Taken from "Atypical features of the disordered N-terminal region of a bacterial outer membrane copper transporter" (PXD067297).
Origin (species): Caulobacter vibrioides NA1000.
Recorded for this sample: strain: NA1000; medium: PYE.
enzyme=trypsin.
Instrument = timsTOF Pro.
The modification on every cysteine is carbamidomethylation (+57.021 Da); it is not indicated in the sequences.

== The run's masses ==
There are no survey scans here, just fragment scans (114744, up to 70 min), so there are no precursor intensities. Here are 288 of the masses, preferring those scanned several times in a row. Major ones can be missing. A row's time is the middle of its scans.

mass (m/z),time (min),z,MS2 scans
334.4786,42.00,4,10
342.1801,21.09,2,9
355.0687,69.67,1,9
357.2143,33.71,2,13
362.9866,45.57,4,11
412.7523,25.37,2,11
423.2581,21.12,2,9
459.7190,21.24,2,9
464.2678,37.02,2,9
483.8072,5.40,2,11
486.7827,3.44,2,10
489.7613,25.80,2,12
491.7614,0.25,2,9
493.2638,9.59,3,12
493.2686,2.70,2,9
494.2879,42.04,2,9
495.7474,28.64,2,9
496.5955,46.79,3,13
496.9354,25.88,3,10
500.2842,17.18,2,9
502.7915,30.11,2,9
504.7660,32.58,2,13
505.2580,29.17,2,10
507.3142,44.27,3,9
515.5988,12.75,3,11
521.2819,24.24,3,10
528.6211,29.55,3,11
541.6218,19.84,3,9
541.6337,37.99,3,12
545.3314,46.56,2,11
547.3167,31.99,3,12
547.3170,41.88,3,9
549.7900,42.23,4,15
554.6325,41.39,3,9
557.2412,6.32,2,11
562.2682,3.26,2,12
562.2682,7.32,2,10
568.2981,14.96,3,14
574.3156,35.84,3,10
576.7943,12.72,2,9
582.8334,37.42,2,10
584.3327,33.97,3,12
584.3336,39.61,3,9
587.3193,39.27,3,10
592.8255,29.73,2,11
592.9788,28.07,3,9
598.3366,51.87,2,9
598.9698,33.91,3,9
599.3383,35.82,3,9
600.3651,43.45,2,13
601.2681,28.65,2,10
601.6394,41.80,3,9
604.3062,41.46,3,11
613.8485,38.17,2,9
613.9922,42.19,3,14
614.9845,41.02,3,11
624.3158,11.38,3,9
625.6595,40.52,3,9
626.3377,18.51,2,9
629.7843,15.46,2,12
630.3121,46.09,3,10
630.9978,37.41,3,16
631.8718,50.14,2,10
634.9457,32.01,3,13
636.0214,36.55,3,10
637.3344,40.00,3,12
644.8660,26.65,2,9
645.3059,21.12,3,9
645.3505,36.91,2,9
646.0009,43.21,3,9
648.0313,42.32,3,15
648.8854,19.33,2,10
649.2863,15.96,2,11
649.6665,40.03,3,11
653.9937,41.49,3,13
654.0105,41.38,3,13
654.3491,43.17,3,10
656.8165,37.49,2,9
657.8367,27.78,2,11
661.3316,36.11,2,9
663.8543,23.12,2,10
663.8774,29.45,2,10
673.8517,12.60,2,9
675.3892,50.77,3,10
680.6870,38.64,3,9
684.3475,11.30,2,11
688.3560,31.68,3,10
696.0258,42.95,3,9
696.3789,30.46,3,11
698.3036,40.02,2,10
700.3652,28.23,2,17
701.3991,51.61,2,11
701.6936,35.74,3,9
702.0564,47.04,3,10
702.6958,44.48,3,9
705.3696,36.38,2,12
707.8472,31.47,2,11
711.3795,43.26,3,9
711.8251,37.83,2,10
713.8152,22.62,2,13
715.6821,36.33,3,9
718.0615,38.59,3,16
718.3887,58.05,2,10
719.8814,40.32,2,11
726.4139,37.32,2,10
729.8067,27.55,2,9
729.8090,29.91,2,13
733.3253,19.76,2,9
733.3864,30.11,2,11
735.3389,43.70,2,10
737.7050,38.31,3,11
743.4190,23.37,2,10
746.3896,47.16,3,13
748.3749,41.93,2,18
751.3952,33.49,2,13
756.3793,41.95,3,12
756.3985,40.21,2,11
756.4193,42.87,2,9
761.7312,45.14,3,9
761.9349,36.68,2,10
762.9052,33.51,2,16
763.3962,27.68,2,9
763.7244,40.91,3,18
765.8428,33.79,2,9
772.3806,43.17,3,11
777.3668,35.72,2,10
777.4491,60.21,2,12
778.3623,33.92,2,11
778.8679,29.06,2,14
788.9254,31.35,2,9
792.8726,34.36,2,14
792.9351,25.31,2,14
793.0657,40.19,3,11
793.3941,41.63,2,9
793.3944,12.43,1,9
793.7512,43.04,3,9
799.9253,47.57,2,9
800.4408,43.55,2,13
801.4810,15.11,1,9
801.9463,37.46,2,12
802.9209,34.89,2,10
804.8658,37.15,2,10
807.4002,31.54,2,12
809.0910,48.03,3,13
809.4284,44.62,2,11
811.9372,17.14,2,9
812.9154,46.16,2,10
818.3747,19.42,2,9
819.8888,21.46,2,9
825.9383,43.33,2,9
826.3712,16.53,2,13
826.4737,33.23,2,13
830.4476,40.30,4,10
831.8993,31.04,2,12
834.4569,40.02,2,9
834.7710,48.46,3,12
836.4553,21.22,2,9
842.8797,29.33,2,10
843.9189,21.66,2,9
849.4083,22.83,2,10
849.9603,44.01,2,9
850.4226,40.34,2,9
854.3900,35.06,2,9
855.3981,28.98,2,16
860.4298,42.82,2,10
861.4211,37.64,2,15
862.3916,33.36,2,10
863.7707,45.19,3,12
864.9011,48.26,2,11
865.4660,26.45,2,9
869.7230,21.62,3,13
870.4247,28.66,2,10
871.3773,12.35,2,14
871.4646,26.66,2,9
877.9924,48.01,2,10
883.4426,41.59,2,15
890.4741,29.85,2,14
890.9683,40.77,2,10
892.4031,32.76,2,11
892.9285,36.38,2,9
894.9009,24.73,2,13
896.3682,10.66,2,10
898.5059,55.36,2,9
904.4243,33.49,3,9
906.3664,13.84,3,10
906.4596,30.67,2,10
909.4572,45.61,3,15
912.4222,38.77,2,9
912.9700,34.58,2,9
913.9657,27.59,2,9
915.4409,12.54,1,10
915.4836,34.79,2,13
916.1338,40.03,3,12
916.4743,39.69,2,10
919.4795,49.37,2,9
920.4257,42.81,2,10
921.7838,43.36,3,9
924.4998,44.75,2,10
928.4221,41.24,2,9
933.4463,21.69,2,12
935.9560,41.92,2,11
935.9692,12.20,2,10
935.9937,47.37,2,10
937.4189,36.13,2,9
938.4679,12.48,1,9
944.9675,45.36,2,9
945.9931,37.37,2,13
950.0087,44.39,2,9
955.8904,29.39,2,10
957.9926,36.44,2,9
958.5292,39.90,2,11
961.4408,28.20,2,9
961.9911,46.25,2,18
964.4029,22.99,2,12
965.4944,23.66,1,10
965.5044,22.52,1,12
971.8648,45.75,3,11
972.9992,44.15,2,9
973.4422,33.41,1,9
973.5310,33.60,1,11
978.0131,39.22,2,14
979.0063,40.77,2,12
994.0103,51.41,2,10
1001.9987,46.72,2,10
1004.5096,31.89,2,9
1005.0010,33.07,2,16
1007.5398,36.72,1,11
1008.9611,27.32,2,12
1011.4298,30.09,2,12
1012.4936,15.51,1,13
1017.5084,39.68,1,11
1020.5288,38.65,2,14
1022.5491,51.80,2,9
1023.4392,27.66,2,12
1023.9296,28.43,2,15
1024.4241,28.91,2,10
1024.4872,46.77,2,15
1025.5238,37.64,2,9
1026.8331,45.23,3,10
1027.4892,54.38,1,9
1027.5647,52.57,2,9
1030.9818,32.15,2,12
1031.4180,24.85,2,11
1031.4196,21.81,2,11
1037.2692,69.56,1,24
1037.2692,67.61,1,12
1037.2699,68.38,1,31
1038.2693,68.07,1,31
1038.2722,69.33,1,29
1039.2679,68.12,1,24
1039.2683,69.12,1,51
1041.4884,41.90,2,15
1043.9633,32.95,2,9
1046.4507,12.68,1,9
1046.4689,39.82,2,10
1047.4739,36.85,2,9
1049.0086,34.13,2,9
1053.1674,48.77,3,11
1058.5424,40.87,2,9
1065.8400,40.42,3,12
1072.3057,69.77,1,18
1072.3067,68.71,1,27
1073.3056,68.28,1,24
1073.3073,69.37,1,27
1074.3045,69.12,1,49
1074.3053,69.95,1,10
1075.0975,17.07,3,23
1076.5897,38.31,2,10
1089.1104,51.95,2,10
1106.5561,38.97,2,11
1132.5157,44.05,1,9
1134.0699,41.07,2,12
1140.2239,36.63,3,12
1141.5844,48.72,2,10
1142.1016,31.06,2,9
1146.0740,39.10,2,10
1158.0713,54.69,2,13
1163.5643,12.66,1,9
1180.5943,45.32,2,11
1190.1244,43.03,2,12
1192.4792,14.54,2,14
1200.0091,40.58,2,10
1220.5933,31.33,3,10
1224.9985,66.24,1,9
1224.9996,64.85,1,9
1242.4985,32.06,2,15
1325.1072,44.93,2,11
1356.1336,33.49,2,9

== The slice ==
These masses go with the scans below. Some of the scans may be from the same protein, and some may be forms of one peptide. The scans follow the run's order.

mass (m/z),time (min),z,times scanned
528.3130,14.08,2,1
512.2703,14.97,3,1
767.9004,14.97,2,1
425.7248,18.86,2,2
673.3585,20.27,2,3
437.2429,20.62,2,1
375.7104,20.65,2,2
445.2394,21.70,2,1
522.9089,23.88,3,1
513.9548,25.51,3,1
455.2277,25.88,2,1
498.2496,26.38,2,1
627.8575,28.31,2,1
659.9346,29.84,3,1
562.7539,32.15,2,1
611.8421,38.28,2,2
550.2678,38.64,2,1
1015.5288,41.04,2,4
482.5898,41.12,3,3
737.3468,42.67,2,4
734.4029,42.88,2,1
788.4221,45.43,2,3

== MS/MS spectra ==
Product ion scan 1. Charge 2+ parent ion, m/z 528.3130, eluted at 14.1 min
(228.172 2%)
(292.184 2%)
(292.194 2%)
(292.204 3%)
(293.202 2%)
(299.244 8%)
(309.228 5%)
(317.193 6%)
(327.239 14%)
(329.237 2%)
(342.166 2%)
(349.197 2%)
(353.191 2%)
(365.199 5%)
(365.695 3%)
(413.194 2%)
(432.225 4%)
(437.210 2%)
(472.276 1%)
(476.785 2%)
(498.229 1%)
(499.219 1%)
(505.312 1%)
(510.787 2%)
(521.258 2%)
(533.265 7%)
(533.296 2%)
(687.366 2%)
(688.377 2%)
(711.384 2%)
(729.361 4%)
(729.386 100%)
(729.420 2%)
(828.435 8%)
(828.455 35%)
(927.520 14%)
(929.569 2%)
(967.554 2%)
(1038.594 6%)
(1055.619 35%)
Fragment annotation: 729.386: y7+ | 828.455: y8+ | 1055.619: precursor+ | 327.239: b3+ | 927.520: y9+ | 299.244: a3+ | 533.265: y5+ | 317.193: y3+ | 365.199: y7++ | 309.228: b3-H2O+ | 432.225: y4+ | 228.172: b2+ | 711.384: y7-H2O+
Leading candidate: KVVPVTDAAR [99%]
From: Hot dog superfamily thioesterase (CCNA_00361, A0A0H3C3E4)

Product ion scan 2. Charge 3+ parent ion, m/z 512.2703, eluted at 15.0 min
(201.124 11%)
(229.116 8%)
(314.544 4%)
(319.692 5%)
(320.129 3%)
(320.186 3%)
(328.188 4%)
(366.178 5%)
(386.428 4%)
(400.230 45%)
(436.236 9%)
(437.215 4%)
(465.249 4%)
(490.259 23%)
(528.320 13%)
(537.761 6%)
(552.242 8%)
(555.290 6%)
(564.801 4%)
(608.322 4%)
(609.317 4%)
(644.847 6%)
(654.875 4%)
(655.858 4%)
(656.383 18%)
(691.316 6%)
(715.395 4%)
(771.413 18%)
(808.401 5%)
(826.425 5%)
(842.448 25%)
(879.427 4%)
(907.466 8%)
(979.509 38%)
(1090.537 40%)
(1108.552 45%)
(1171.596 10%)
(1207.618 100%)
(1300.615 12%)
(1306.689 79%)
Fragment annotation: 1207.618: y10+ | 1306.689: y11+ | 400.230: y3+ | 1108.552: y9+ | 1090.537: y9-H2O+ | 979.509: y8+ | 842.448: y7+ | 490.259: y8++ | 656.383: y5+ | 771.413: y6+ | 528.320: y4+ | 201.124: a2+ | 436.236: y11+++ | 229.116: b2+ | 644.847: y11-H2O++ | 366.178: internal-VEH | 328.188: b3+ | 437.215: internal-VEHA | 465.249: internal-VVEH | 879.427: b8+ | 320.186: y5-NH3++
Leading candidate: DLVVEHADQKPQR [99%]
From: Hot dog superfamily thioesterase (CCNA_00361, A0A0H3C3E4)

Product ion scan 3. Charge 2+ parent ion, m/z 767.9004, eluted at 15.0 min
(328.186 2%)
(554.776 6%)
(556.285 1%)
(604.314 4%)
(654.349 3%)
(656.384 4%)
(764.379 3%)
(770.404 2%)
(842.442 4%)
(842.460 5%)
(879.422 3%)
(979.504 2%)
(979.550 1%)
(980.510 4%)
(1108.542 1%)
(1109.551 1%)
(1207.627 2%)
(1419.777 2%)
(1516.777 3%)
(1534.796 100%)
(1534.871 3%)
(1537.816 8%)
The same neutral mass as scan 2, in a different charge state and at about the same time. Recurring here: scan 2's b3+, b8+, y5+, y7+, y8+, y9+ and y10+.
Fragment annotation: 1534.796: precursor+ | 554.776: y9++ | 656.384: y5+ | 842.442: y7+ | 604.314: y10++ | 764.379: b7+ | 879.422: b8+ | 979.504: y8+ | 328.186: b3+ | 1207.627: y10+ | 1419.777: y12+ | 1109.551: y9+ 13C | 1108.542: y9+
Leading candidate: DLVVEHADQKPQR [99%]
From: Hot dog superfamily thioesterase (CCNA_00361, A0A0H3C3E4)

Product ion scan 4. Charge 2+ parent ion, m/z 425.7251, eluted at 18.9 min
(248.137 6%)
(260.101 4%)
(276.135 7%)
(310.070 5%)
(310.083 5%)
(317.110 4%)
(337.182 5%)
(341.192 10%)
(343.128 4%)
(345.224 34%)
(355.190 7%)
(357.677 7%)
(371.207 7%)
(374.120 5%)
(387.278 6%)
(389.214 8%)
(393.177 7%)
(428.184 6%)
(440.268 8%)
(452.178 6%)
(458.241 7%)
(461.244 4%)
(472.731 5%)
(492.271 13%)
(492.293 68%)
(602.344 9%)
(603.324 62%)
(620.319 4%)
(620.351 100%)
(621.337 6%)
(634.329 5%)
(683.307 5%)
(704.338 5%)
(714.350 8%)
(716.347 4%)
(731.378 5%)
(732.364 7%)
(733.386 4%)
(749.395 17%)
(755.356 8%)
Fragment annotation: 620.351: y5+ | 492.293: y4+ | 603.324: y5-NH3+ | 345.224: y3+ | 749.395: y6+ | 276.135: internal-QF | 732.364: y6-NH3+ | 248.137: internal-QF-CO | 731.378: y6-H2O+
Leading candidate: TEQFIGR [90%]
From: Hot dog superfamily thioesterase (CCNA_00361, A0A0H3C3E4)

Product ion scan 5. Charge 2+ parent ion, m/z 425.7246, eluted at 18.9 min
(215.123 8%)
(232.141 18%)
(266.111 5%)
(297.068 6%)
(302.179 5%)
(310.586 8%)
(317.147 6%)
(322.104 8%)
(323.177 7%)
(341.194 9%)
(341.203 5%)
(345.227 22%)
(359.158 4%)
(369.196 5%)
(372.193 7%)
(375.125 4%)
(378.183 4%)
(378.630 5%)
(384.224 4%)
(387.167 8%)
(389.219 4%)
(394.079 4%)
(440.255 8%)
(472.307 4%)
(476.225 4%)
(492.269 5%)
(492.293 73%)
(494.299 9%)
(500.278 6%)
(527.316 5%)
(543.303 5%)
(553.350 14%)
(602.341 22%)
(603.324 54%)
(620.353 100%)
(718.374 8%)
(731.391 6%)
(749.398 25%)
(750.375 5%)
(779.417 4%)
The same precursor as scan 4 and at about the same time. Recurring here: scan 4's y3+, y4+, y5+ and y6+.
Fragment annotation: 620.353: y5+ | 492.293: y4+ | 603.324: y5-NH3+ | 749.398: y6+ | 345.227: y3+ | 232.141: y2+ | 731.391: y6-H2O+ | 359.158: b3+ | 389.219: internal-QFI
Leading candidate: TEQFIGR [95%]
From: Hot dog superfamily thioesterase (CCNA_00361, A0A0H3C3E4)

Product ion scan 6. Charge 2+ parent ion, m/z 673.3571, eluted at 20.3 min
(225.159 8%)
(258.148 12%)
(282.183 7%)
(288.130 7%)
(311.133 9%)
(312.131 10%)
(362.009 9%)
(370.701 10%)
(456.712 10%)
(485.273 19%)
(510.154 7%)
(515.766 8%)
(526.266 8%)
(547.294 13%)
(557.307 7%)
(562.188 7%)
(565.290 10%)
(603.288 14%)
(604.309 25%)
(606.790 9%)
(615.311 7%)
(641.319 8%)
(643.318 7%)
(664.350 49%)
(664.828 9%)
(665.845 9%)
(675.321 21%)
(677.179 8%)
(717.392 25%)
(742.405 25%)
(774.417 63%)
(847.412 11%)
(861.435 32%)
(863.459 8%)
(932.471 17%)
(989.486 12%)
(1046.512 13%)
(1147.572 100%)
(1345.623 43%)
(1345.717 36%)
Fragment annotation: 1147.572: y13+ | 774.417: y8+ | 664.350: precursor-H2O++ | 1345.717: precursor+ | 861.435: y9+ | 604.309: y6+ | 717.392: y7+ | 742.405: b9+ | 485.273: b6+ | 932.471: y10+ | 547.294: y5+ | 1046.512: y12+ | 989.486: y11+ | 565.290: y13-H2O++ | 282.183: b3-H2O+ | 615.311: y14-NH3++
Leading candidate: VVTGGASGLGEATAR [99%]
From: 3-hydroxyacyl CoA dehydrogenase (CCNA_00123, A0A0H3C4J0)

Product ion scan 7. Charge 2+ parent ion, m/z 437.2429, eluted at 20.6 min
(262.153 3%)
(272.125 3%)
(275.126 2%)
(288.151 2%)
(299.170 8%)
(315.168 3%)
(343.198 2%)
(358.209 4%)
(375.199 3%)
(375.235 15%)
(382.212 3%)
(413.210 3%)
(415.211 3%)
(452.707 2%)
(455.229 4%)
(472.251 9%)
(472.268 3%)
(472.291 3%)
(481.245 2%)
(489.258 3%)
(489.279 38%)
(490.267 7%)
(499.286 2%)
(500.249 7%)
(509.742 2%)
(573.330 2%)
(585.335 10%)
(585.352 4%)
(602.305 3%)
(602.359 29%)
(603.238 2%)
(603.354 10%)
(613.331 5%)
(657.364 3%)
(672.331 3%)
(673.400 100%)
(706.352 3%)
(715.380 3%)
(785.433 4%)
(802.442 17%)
Fragment annotation: 673.400: y6+ | 489.279: y4+ | 602.359: y5+ | 802.442: y7+ | 375.235: y3+ | 585.335: y5-NH3+ | 472.251: y4-NH3+ | 299.170: internal-ALN | 358.209: y3-NH3+ | 262.153: y2+ | 272.125: b3+ | 315.168: internal-NLS | 481.245: b5-H2O+
Leading candidate: AEALNLSR [99%]
From: Hot dog superfamily thioesterase (CCNA_00361, A0A0H3C3E4)

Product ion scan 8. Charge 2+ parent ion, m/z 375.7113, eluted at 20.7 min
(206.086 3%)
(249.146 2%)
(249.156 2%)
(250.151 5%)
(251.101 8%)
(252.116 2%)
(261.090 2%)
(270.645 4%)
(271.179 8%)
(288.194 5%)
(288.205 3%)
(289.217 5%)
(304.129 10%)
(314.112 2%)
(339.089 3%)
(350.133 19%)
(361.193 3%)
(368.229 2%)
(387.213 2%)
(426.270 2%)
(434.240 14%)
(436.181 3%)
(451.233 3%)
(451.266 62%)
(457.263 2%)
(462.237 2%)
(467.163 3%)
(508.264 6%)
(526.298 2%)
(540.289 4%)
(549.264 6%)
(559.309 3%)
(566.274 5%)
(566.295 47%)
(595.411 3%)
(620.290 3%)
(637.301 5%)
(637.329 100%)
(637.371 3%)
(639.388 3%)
Fragment annotation: no assignments
Leading candidate: unknown

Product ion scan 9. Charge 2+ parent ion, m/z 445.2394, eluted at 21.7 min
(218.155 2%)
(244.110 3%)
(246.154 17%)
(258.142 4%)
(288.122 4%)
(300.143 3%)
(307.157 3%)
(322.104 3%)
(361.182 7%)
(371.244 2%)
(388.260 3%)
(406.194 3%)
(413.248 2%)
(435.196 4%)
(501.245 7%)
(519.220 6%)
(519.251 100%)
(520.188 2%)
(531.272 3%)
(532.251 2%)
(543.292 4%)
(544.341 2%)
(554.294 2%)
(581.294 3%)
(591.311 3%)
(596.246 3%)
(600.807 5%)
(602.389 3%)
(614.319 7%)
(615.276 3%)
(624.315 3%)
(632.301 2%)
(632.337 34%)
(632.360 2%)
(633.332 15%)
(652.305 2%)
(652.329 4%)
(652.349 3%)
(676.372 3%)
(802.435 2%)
Fragment annotation: 519.251: y5+ | 632.337: y6+ | 246.154: y2+ | 501.245: y5-H2O+ | 361.182: y3+ | 614.319: y6-H2O+ | 258.142: b3+ | 802.435: y8+
Leading candidate: SGLLGTDAR [99%]
From: Hot dog superfamily thioesterase (CCNA_00361, A0A0H3C3E4)

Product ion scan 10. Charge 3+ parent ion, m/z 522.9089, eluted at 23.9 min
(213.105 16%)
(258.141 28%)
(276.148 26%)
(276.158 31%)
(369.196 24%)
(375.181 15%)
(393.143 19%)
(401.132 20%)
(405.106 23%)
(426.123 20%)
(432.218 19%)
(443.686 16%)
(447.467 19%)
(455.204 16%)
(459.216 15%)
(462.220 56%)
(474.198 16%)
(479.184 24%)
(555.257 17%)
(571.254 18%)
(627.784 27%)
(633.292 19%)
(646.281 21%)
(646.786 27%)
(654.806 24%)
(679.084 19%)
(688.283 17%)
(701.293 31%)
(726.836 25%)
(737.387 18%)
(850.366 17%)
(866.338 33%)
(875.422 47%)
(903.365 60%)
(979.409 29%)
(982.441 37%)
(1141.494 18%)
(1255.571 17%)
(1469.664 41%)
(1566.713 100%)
Fragment annotation: 276.158: y2+ | 258.141: y2-H2O+ | 627.784: y12++ | 276.148: y5++
Leading candidate: VNVTSDADVDAGFEK [60%]; alternatively something unlisted [40%]
From: 3-hydroxyacyl CoA dehydrogenase (CCNA_00123, A0A0H3C4J0), if the peptide is right

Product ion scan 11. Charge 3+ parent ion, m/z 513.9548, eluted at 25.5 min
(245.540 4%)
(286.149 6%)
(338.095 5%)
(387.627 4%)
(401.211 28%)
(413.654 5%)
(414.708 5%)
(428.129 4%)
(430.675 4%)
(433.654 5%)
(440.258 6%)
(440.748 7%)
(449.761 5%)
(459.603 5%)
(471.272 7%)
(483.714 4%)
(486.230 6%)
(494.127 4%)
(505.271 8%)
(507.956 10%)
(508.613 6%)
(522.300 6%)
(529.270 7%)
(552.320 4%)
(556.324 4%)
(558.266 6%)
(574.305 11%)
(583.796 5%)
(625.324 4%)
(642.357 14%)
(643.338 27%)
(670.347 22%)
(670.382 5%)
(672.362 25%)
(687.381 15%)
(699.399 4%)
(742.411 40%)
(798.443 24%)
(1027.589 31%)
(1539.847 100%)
Fragment annotation: 1539.847: precursor+ | 742.411: y6+ | 401.211: y3+ | 643.338: y5+ | 798.443: b7+ | 670.347: b6+ | 642.357: a6+ | 507.956: precursor-H2O+++ | 505.271: b9-NH3++ | 440.748: b8-NH3++ | 486.230: b4+ | 440.258: b8-H2O++ | 286.149: b2+ | 625.324: y5-H2O+
Leading candidate: ERAEALKVEIPER [99%]
From: Hot dog superfamily thioesterase (CCNA_00361, A0A0H3C3E4)

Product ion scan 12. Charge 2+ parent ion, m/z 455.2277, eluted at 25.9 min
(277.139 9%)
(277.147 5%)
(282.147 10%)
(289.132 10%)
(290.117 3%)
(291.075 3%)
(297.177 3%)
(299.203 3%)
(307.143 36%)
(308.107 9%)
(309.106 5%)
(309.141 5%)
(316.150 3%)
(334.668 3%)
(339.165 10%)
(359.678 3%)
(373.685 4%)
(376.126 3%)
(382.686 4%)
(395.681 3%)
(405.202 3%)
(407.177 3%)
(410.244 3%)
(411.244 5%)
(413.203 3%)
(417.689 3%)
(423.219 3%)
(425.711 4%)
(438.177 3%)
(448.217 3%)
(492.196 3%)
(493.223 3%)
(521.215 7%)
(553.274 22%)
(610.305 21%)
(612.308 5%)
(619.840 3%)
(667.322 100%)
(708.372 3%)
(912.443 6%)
Fragment annotation: 667.322: y6+ | 307.143: y2+ | 553.274: y4+ | 610.305: y5+ | 282.147: b3-H2O+ | 289.132: y2-H2O+ | 339.165: b4-H2O+ | 308.107: internal-FC | 277.147: y4++ | 290.117: y2-NH3+ | 407.177: internal-VFC
Leading candidate: EIGGVFCK [99%]
From: 3-hydroxyacyl CoA dehydrogenase (CCNA_00123, A0A0H3C4J0)

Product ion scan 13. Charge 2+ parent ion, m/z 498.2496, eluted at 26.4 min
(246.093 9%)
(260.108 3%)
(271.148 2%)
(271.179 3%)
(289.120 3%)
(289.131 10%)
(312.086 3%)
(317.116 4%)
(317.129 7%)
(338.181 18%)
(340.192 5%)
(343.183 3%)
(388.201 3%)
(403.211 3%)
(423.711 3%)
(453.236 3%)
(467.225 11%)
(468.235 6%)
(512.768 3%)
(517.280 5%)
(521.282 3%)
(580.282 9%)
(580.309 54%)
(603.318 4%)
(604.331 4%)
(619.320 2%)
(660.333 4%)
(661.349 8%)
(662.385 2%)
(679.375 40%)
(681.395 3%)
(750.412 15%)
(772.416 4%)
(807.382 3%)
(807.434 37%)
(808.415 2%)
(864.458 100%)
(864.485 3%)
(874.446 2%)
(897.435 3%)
Fragment annotation: 864.458: y8+ | 580.309: y4+ | 679.375: y5+ | 807.434: y7+ | 338.181: y2+ | 750.412: y6+ | 467.225: y3+ | 289.131: a4+ | 246.093: b3+ | 317.129: b4+ | 340.192: y5++
Leading candidate: MGGAVLEYR [99%]
From: Hot dog superfamily thioesterase (CCNA_00361, A0A0H3C3E4)

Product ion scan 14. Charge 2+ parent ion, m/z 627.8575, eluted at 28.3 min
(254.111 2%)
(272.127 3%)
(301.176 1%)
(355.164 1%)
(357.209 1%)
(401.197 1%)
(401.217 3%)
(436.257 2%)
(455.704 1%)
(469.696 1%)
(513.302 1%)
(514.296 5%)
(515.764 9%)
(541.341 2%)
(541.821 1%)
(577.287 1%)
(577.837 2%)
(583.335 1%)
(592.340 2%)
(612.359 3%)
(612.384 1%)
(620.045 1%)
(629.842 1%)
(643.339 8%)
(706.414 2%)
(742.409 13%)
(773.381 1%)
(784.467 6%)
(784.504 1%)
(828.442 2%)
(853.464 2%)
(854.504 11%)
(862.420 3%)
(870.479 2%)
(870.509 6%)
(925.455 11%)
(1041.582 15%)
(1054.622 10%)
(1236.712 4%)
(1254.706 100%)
Relative to scan 11, the neutral mass is about 285.14 Da lighter. Recurring here: that scan's y3+, y5+ and y6+. Moved by the same mass: scan 11's b7+ to 513.302 (b5+ here).
Fragment annotation: 1254.706: precursor+ | 742.409: y6+ | 854.504: b8+ | 1054.622: y9+ | 643.339: y5+ | 870.509: y7+ | 514.296: y4+ | 401.217: y3+ | 272.127: b3+ | 592.340: y10++ | 853.464: y7-NH3+ | 254.111: b3-H2O+ | 583.335: y10-H2O++ | 513.302: b5+
Leading candidate: AEALKVEIPER [99%]
From: Hot dog superfamily thioesterase (CCNA_00361, A0A0H3C3E4)

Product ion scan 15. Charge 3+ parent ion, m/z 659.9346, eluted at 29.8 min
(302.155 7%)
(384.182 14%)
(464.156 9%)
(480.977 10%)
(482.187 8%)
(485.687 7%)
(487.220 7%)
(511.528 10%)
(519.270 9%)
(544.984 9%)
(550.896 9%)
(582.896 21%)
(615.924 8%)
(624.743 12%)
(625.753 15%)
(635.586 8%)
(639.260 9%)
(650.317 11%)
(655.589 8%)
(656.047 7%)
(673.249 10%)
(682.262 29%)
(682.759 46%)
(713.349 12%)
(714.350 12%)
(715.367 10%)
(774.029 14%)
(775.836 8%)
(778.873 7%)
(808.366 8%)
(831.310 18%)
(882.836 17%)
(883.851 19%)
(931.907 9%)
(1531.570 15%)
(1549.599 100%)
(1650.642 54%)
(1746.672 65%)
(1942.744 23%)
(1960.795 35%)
Fragment annotation: 1549.599: y12+ | 1746.672: y14-H2O+ | 1650.642: y13+ | 682.759: y11++ 13C | 682.262: y11++ | 1531.570: y12-H2O+ | 713.349: y6+ | 624.743: y10++ | 673.249: y11-H2O++ | 519.270: y4+ | 487.220: y8++
Leading candidate: GGVNTWDCDEMGHMNVR [99%]
From: Hot dog superfamily thioesterase (CCNA_00361, A0A0H3C3E4)

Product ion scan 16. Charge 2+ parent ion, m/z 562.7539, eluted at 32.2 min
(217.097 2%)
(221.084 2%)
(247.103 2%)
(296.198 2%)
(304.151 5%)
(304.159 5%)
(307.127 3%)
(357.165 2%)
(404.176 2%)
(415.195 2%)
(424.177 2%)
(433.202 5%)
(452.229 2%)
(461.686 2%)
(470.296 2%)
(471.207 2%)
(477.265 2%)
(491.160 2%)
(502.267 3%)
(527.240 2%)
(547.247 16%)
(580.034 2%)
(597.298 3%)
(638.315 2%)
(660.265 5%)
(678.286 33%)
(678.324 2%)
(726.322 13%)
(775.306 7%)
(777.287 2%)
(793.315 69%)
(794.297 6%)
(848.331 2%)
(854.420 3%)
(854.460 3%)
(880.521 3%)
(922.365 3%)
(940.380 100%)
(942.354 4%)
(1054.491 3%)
Fragment annotation: 940.380: y7+ | 793.315: y6+ | 678.286: y5+ | 547.247: y4+ | 775.306: y6-H2O+ | 433.202: y3+ | 304.159: y2+ | 660.265: y5-H2O+ | 922.365: y7-H2O+ | 415.195: y3-H2O+ | 461.686: y7-H2O++ | 527.240: y8++
Leading candidate: ALFDMNEER [99%]
From: 3-hydroxyacyl CoA dehydrogenase (CCNA_00123, A0A0H3C4J0)

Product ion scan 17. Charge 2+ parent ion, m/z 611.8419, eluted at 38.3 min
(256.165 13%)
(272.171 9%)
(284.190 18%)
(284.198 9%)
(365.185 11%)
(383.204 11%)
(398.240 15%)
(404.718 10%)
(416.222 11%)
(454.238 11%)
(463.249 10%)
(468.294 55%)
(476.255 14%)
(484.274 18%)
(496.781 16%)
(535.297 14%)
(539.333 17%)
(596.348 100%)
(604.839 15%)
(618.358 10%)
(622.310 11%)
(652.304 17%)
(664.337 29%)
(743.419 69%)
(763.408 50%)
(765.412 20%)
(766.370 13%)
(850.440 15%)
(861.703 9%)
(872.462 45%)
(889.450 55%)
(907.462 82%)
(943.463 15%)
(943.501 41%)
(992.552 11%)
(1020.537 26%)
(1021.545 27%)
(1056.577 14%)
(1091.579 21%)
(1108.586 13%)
Fragment annotation: 907.462: b10+ | 889.450: b10-H2O+ | 763.408: b8+ | 664.337: b7+ | 1021.545: b11+ 13C | 1020.537: b11+ | 1091.579: b12+ | 398.240: b5+ | 850.440: b9+ | 535.297: b6+ | 256.165: b3+ | 992.552: a11+ | 454.238: b10++
Leading candidate: AALAAHEVSGLAL [99%]
From: Hot dog superfamily thioesterase (CCNA_00361, A0A0H3C3E4)

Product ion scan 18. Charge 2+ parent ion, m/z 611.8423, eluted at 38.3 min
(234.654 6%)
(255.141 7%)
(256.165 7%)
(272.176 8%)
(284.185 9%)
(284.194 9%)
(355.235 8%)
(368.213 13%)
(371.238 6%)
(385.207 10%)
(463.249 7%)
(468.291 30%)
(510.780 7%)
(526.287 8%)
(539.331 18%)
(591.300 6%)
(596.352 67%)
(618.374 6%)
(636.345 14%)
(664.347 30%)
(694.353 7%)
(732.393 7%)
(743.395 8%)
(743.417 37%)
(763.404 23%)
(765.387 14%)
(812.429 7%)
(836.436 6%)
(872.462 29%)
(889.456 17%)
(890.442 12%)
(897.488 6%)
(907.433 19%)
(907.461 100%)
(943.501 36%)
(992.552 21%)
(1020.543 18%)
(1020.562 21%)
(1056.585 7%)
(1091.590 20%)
Same precursor as scan 17 and at about the same time. The peaks in common include scan 17's b3+, b7+, b8+, b10+, b11+ and b12+.
Fragment annotation: 907.461: b10+ | 664.347: b7+ | 763.404: b8+ | 992.552: a11+ | 1091.590: b12+ | 1020.543: b11+ | 889.456: b10-H2O+ | 636.345: a7+ | 355.235: y4-H2O+ | 510.780: b11++ | 256.165: b3+
Leading candidate: AALAAHEVSGLAL [99%]
From: Hot dog superfamily thioesterase (CCNA_00361, A0A0H3C3E4)

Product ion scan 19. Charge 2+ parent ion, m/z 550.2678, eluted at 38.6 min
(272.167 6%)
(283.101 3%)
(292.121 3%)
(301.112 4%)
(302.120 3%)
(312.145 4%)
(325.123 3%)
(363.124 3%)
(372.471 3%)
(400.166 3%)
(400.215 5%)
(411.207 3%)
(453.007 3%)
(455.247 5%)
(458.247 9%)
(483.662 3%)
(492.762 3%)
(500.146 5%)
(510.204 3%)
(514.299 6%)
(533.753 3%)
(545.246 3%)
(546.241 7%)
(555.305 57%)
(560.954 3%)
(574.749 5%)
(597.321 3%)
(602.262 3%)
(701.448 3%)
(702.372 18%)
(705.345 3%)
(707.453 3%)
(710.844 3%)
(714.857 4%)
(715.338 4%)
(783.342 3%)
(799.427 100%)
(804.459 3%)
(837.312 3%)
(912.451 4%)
Fragment annotation: 799.427: y6+ | 555.305: y4+ | 702.372: y5+ | 458.247: y3+ | 272.167: y2+ | 400.215: y6++ | 301.112: b3+ | 492.762: y8++ | 283.101: b3-H2O+
Leading candidate: DGQPFPWPR [99%]
From: Hot dog superfamily thioesterase (CCNA_00361, A0A0H3C3E4)

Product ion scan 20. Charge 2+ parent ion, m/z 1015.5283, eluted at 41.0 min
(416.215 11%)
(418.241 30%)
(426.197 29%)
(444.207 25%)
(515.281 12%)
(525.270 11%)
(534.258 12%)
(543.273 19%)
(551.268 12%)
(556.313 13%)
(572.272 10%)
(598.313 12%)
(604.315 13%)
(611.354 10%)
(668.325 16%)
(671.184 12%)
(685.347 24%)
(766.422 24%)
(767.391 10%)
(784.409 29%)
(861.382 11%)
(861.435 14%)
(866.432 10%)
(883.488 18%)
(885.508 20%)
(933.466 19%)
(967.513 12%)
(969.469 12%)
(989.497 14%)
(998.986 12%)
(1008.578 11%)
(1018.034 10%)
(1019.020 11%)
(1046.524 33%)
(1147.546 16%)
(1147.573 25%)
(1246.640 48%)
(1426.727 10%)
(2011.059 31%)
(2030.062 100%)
Relative to scan 6, this peptide measures about 684.34 Da heavier. Recurring here: scan 6's y6+, y9+, y11+, y12+ and y13+. Shifted by that mass: that scan's b9+ to 1426.727 (b16+ here).
Fragment annotation: 1246.640: y14+ | 1046.524: y12+ | 418.241: y4+ | 426.197: b4-H2O+ | 784.409: b8+ | 1147.573: y13+ | 444.207: b4+ | 685.347: b7+ | 766.422: b8-H2O+ | 543.273: b5+ | 883.488: b9+ | 668.325: b7-NH3+ | 989.497: y11+ | 861.435: y9+ | 604.315: y6+ | 515.281: a5+ | 967.513: b10-NH3+ | 525.270: b5-H2O+ | 416.215: a4+ | 767.391: b8-NH3+ | 1426.727: b16+
Leading candidate: LDNTVAAVVTGGASGLGEATAR [90%]
From: 3-hydroxyacyl CoA dehydrogenase (CCNA_00123, A0A0H3C4J0)

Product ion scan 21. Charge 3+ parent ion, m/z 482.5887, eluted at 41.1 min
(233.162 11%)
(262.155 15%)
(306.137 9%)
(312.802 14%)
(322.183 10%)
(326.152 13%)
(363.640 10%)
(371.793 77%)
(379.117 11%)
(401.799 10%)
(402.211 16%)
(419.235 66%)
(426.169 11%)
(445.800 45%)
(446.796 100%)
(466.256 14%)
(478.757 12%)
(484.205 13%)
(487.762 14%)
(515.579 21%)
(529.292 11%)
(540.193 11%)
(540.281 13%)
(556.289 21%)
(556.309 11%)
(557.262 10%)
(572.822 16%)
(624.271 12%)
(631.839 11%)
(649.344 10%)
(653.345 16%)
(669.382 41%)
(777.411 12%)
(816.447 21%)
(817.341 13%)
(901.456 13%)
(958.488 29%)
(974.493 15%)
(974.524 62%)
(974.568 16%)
Fragment annotation: 419.235: y3+ | 974.524: y8+ | 669.382: y5+ | 556.289: y4+ | 816.447: y6+ | 402.211: y3-NH3+ | 572.822: y10++ | 487.762: y8++ | 478.757: y8-H2O++ | 322.183: y2+
Leading candidate: VSDGIGTFIHPFR [99%]
From: Hot dog superfamily thioesterase (CCNA_00361, A0A0H3C3E4)

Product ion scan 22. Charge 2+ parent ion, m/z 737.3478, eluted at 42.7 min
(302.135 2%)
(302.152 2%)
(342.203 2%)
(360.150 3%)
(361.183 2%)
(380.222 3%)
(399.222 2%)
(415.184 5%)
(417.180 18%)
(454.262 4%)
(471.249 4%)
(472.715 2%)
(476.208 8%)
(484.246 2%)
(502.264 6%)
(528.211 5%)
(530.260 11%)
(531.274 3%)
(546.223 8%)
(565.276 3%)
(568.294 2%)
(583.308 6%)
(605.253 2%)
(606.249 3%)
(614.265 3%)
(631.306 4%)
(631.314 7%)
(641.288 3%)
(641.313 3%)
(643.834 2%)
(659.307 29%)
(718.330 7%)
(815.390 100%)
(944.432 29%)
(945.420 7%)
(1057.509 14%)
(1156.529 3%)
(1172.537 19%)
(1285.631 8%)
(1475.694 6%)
Fragment annotation: 815.390: y7+ | 944.432: y8+ | 659.307: b6+ | 1172.537: y10+ | 417.180: b4+ | 1057.509: y9+ | 530.260: b5+ | 1285.631: y11+ | 476.208: y4+ | 718.330: y6+ | 631.314: a6+ | 502.264: a5+ | 415.184: internal-LEDG | 641.288: b6-H2O+ | 472.715: y8++ | 342.203: internal-LDL | 361.183: y3+ | 302.152: b3+ | 605.253: y5+
Leading candidate: GMLDLEPLEDGER [99%]
From: 3-hydroxyacyl CoA dehydrogenase (CCNA_00123, A0A0H3C4J0)

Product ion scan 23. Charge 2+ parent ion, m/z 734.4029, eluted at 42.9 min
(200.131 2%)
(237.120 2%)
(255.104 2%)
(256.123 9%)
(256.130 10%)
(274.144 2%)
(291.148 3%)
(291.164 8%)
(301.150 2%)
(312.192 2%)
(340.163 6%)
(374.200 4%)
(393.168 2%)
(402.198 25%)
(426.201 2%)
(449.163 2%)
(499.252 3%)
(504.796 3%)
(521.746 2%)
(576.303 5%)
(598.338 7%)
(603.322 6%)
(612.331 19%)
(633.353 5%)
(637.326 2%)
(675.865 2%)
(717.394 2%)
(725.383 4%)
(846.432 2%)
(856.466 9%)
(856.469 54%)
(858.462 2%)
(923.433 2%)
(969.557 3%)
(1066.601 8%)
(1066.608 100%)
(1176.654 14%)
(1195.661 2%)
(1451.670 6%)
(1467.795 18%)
Fragment annotation: 1066.608: y9+ | 402.198: b4+ | 612.331: b6+ | 1467.795: precursor+ | 1176.654: y10-H2O+ | 256.130: b3-H2O+ | 856.466: y7+ | 603.322: y4+ | 633.353: y11++ | 725.383: precursor-H2O++ | 969.557: y8+ | 499.252: b5+ | 301.150: internal-TAQ | 274.144: b3+
Leading candidate: TTAQPLPGVEIWR [99%]
From: Hot dog superfamily thioesterase (CCNA_00361, A0A0H3C3E4)

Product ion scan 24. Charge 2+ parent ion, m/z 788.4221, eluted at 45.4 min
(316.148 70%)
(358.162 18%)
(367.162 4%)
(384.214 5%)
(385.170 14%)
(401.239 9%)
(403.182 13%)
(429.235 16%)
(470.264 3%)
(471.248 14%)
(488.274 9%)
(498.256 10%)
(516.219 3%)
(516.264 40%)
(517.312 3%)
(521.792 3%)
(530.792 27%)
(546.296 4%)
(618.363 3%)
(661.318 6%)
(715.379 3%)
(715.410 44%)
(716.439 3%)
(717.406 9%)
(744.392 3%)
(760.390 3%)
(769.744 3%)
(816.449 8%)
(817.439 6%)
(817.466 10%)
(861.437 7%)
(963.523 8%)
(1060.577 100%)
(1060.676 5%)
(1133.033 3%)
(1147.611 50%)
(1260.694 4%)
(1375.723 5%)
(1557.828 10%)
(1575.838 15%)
Fragment annotation: 1060.577: y10+ | 316.148: b3+ | 1147.611: y11+ | 715.410: y7+ | 516.264: b5+ | 530.792: y10++ | 429.235: b4+ | 1575.838: precursor+ | 498.256: b5-H2O+ | 488.274: a5+ | 401.239: a4+ | 816.449: y8+ | 963.523: y9+ | 861.437: b8+ | 1375.723: y13+ | 1260.694: y12+ | 618.363: y6+ | 521.792: y10-H2O++ | 760.390: b7+ | 470.264: internal-PTASL | 517.312: y5+
Leading candidate: SIDLSPFTPTASLAR [99%]
From: Hot dog superfamily thioesterase (CCNA_00361, A0A0H3C3E4)

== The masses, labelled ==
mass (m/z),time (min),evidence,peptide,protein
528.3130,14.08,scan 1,KVVPVTDAAR,Hot dog superfamily thioesterase (A0A0H3C3E4)
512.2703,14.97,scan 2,DLVVEHADQKPQR,Hot dog superfamily thioesterase (A0A0H3C3E4)
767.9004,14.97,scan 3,DLVVEHADQKPQR,Hot dog superfamily thioesterase (A0A0H3C3E4)
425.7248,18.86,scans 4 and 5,TEQFIGR,Hot dog superfamily thioesterase (A0A0H3C3E4)
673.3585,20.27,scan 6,VVTGGASGLGEATAR,3-hydroxyacyl CoA dehydrogenase (A0A0H3C4J0)
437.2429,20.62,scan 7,AEALNLSR,Hot dog superfamily thioesterase (A0A0H3C3E4)
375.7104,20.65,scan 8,no label,-
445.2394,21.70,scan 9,SGLLGTDAR,Hot dog superfamily thioesterase (A0A0H3C3E4)
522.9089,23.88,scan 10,VNVTSDADVDAGFEK (uncertain),"3-hydroxyacyl CoA dehydrogenase (A0A0H3C4J0), if the peptide is right"
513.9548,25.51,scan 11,ERAEALKVEIPER,Hot dog superfamily thioesterase (A0A0H3C3E4)
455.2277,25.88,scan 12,EIGGVFCK,3-hydroxyacyl CoA dehydrogenase (A0A0H3C4J0)
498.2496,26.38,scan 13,MGGAVLEYR,Hot dog superfamily thioesterase (A0A0H3C3E4)
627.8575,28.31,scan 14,AEALKVEIPER,Hot dog superfamily thioesterase (A0A0H3C3E4)
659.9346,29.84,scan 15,GGVNTWDCDEMGHMNVR,Hot dog superfamily thioesterase (A0A0H3C3E4)
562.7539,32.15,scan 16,ALFDMNEER,3-hydroxyacyl CoA dehydrogenase (A0A0H3C4J0)
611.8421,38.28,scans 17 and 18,AALAAHEVSGLAL,Hot dog superfamily thioesterase (A0A0H3C3E4)
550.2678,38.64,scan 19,DGQPFPWPR,Hot dog superfamily thioesterase (A0A0H3C3E4)
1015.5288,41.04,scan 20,LDNTVAAVVTGGASGLGEATAR,3-hydroxyacyl CoA dehydrogenase (A0A0H3C4J0)
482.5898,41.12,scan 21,VSDGIGTFIHPFR,Hot dog superfamily thioesterase (A0A0H3C3E4)
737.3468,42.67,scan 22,GMLDLEPLEDGER,3-hydroxyacyl CoA dehydrogenase (A0A0H3C4J0)
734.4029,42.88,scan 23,TTAQPLPGVEIWR,Hot dog superfamily thioesterase (A0A0H3C3E4)
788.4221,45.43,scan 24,SIDLSPFTPTASLAR,Hot dog superfamily thioesterase (A0A0H3C3E4)

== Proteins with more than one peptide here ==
- Scans 1, 2, 3, 4, 5, 7, 9, 11, 13, 14, 15, 17, 18, 19, 21, 23 and 24: 14 peptides of Hot dog superfamily thioesterase (CCNA_00361, A0A0H3C3E4). These scans cover residues 2-31, 124-132, 136-148, 153-175, 194-235, 252-260 and 293-315 of its 315 residues.
- Scans 6, 12, 16, 20 and 22: 5 peptides of 3-hydroxyacyl CoA dehydrogenase (CCNA_00123, A0A0H3C4J0). These scans cover residues 3-24, 34-42, 49-56 and 133-145 of its 260 residues. Scan 10 may belong here too.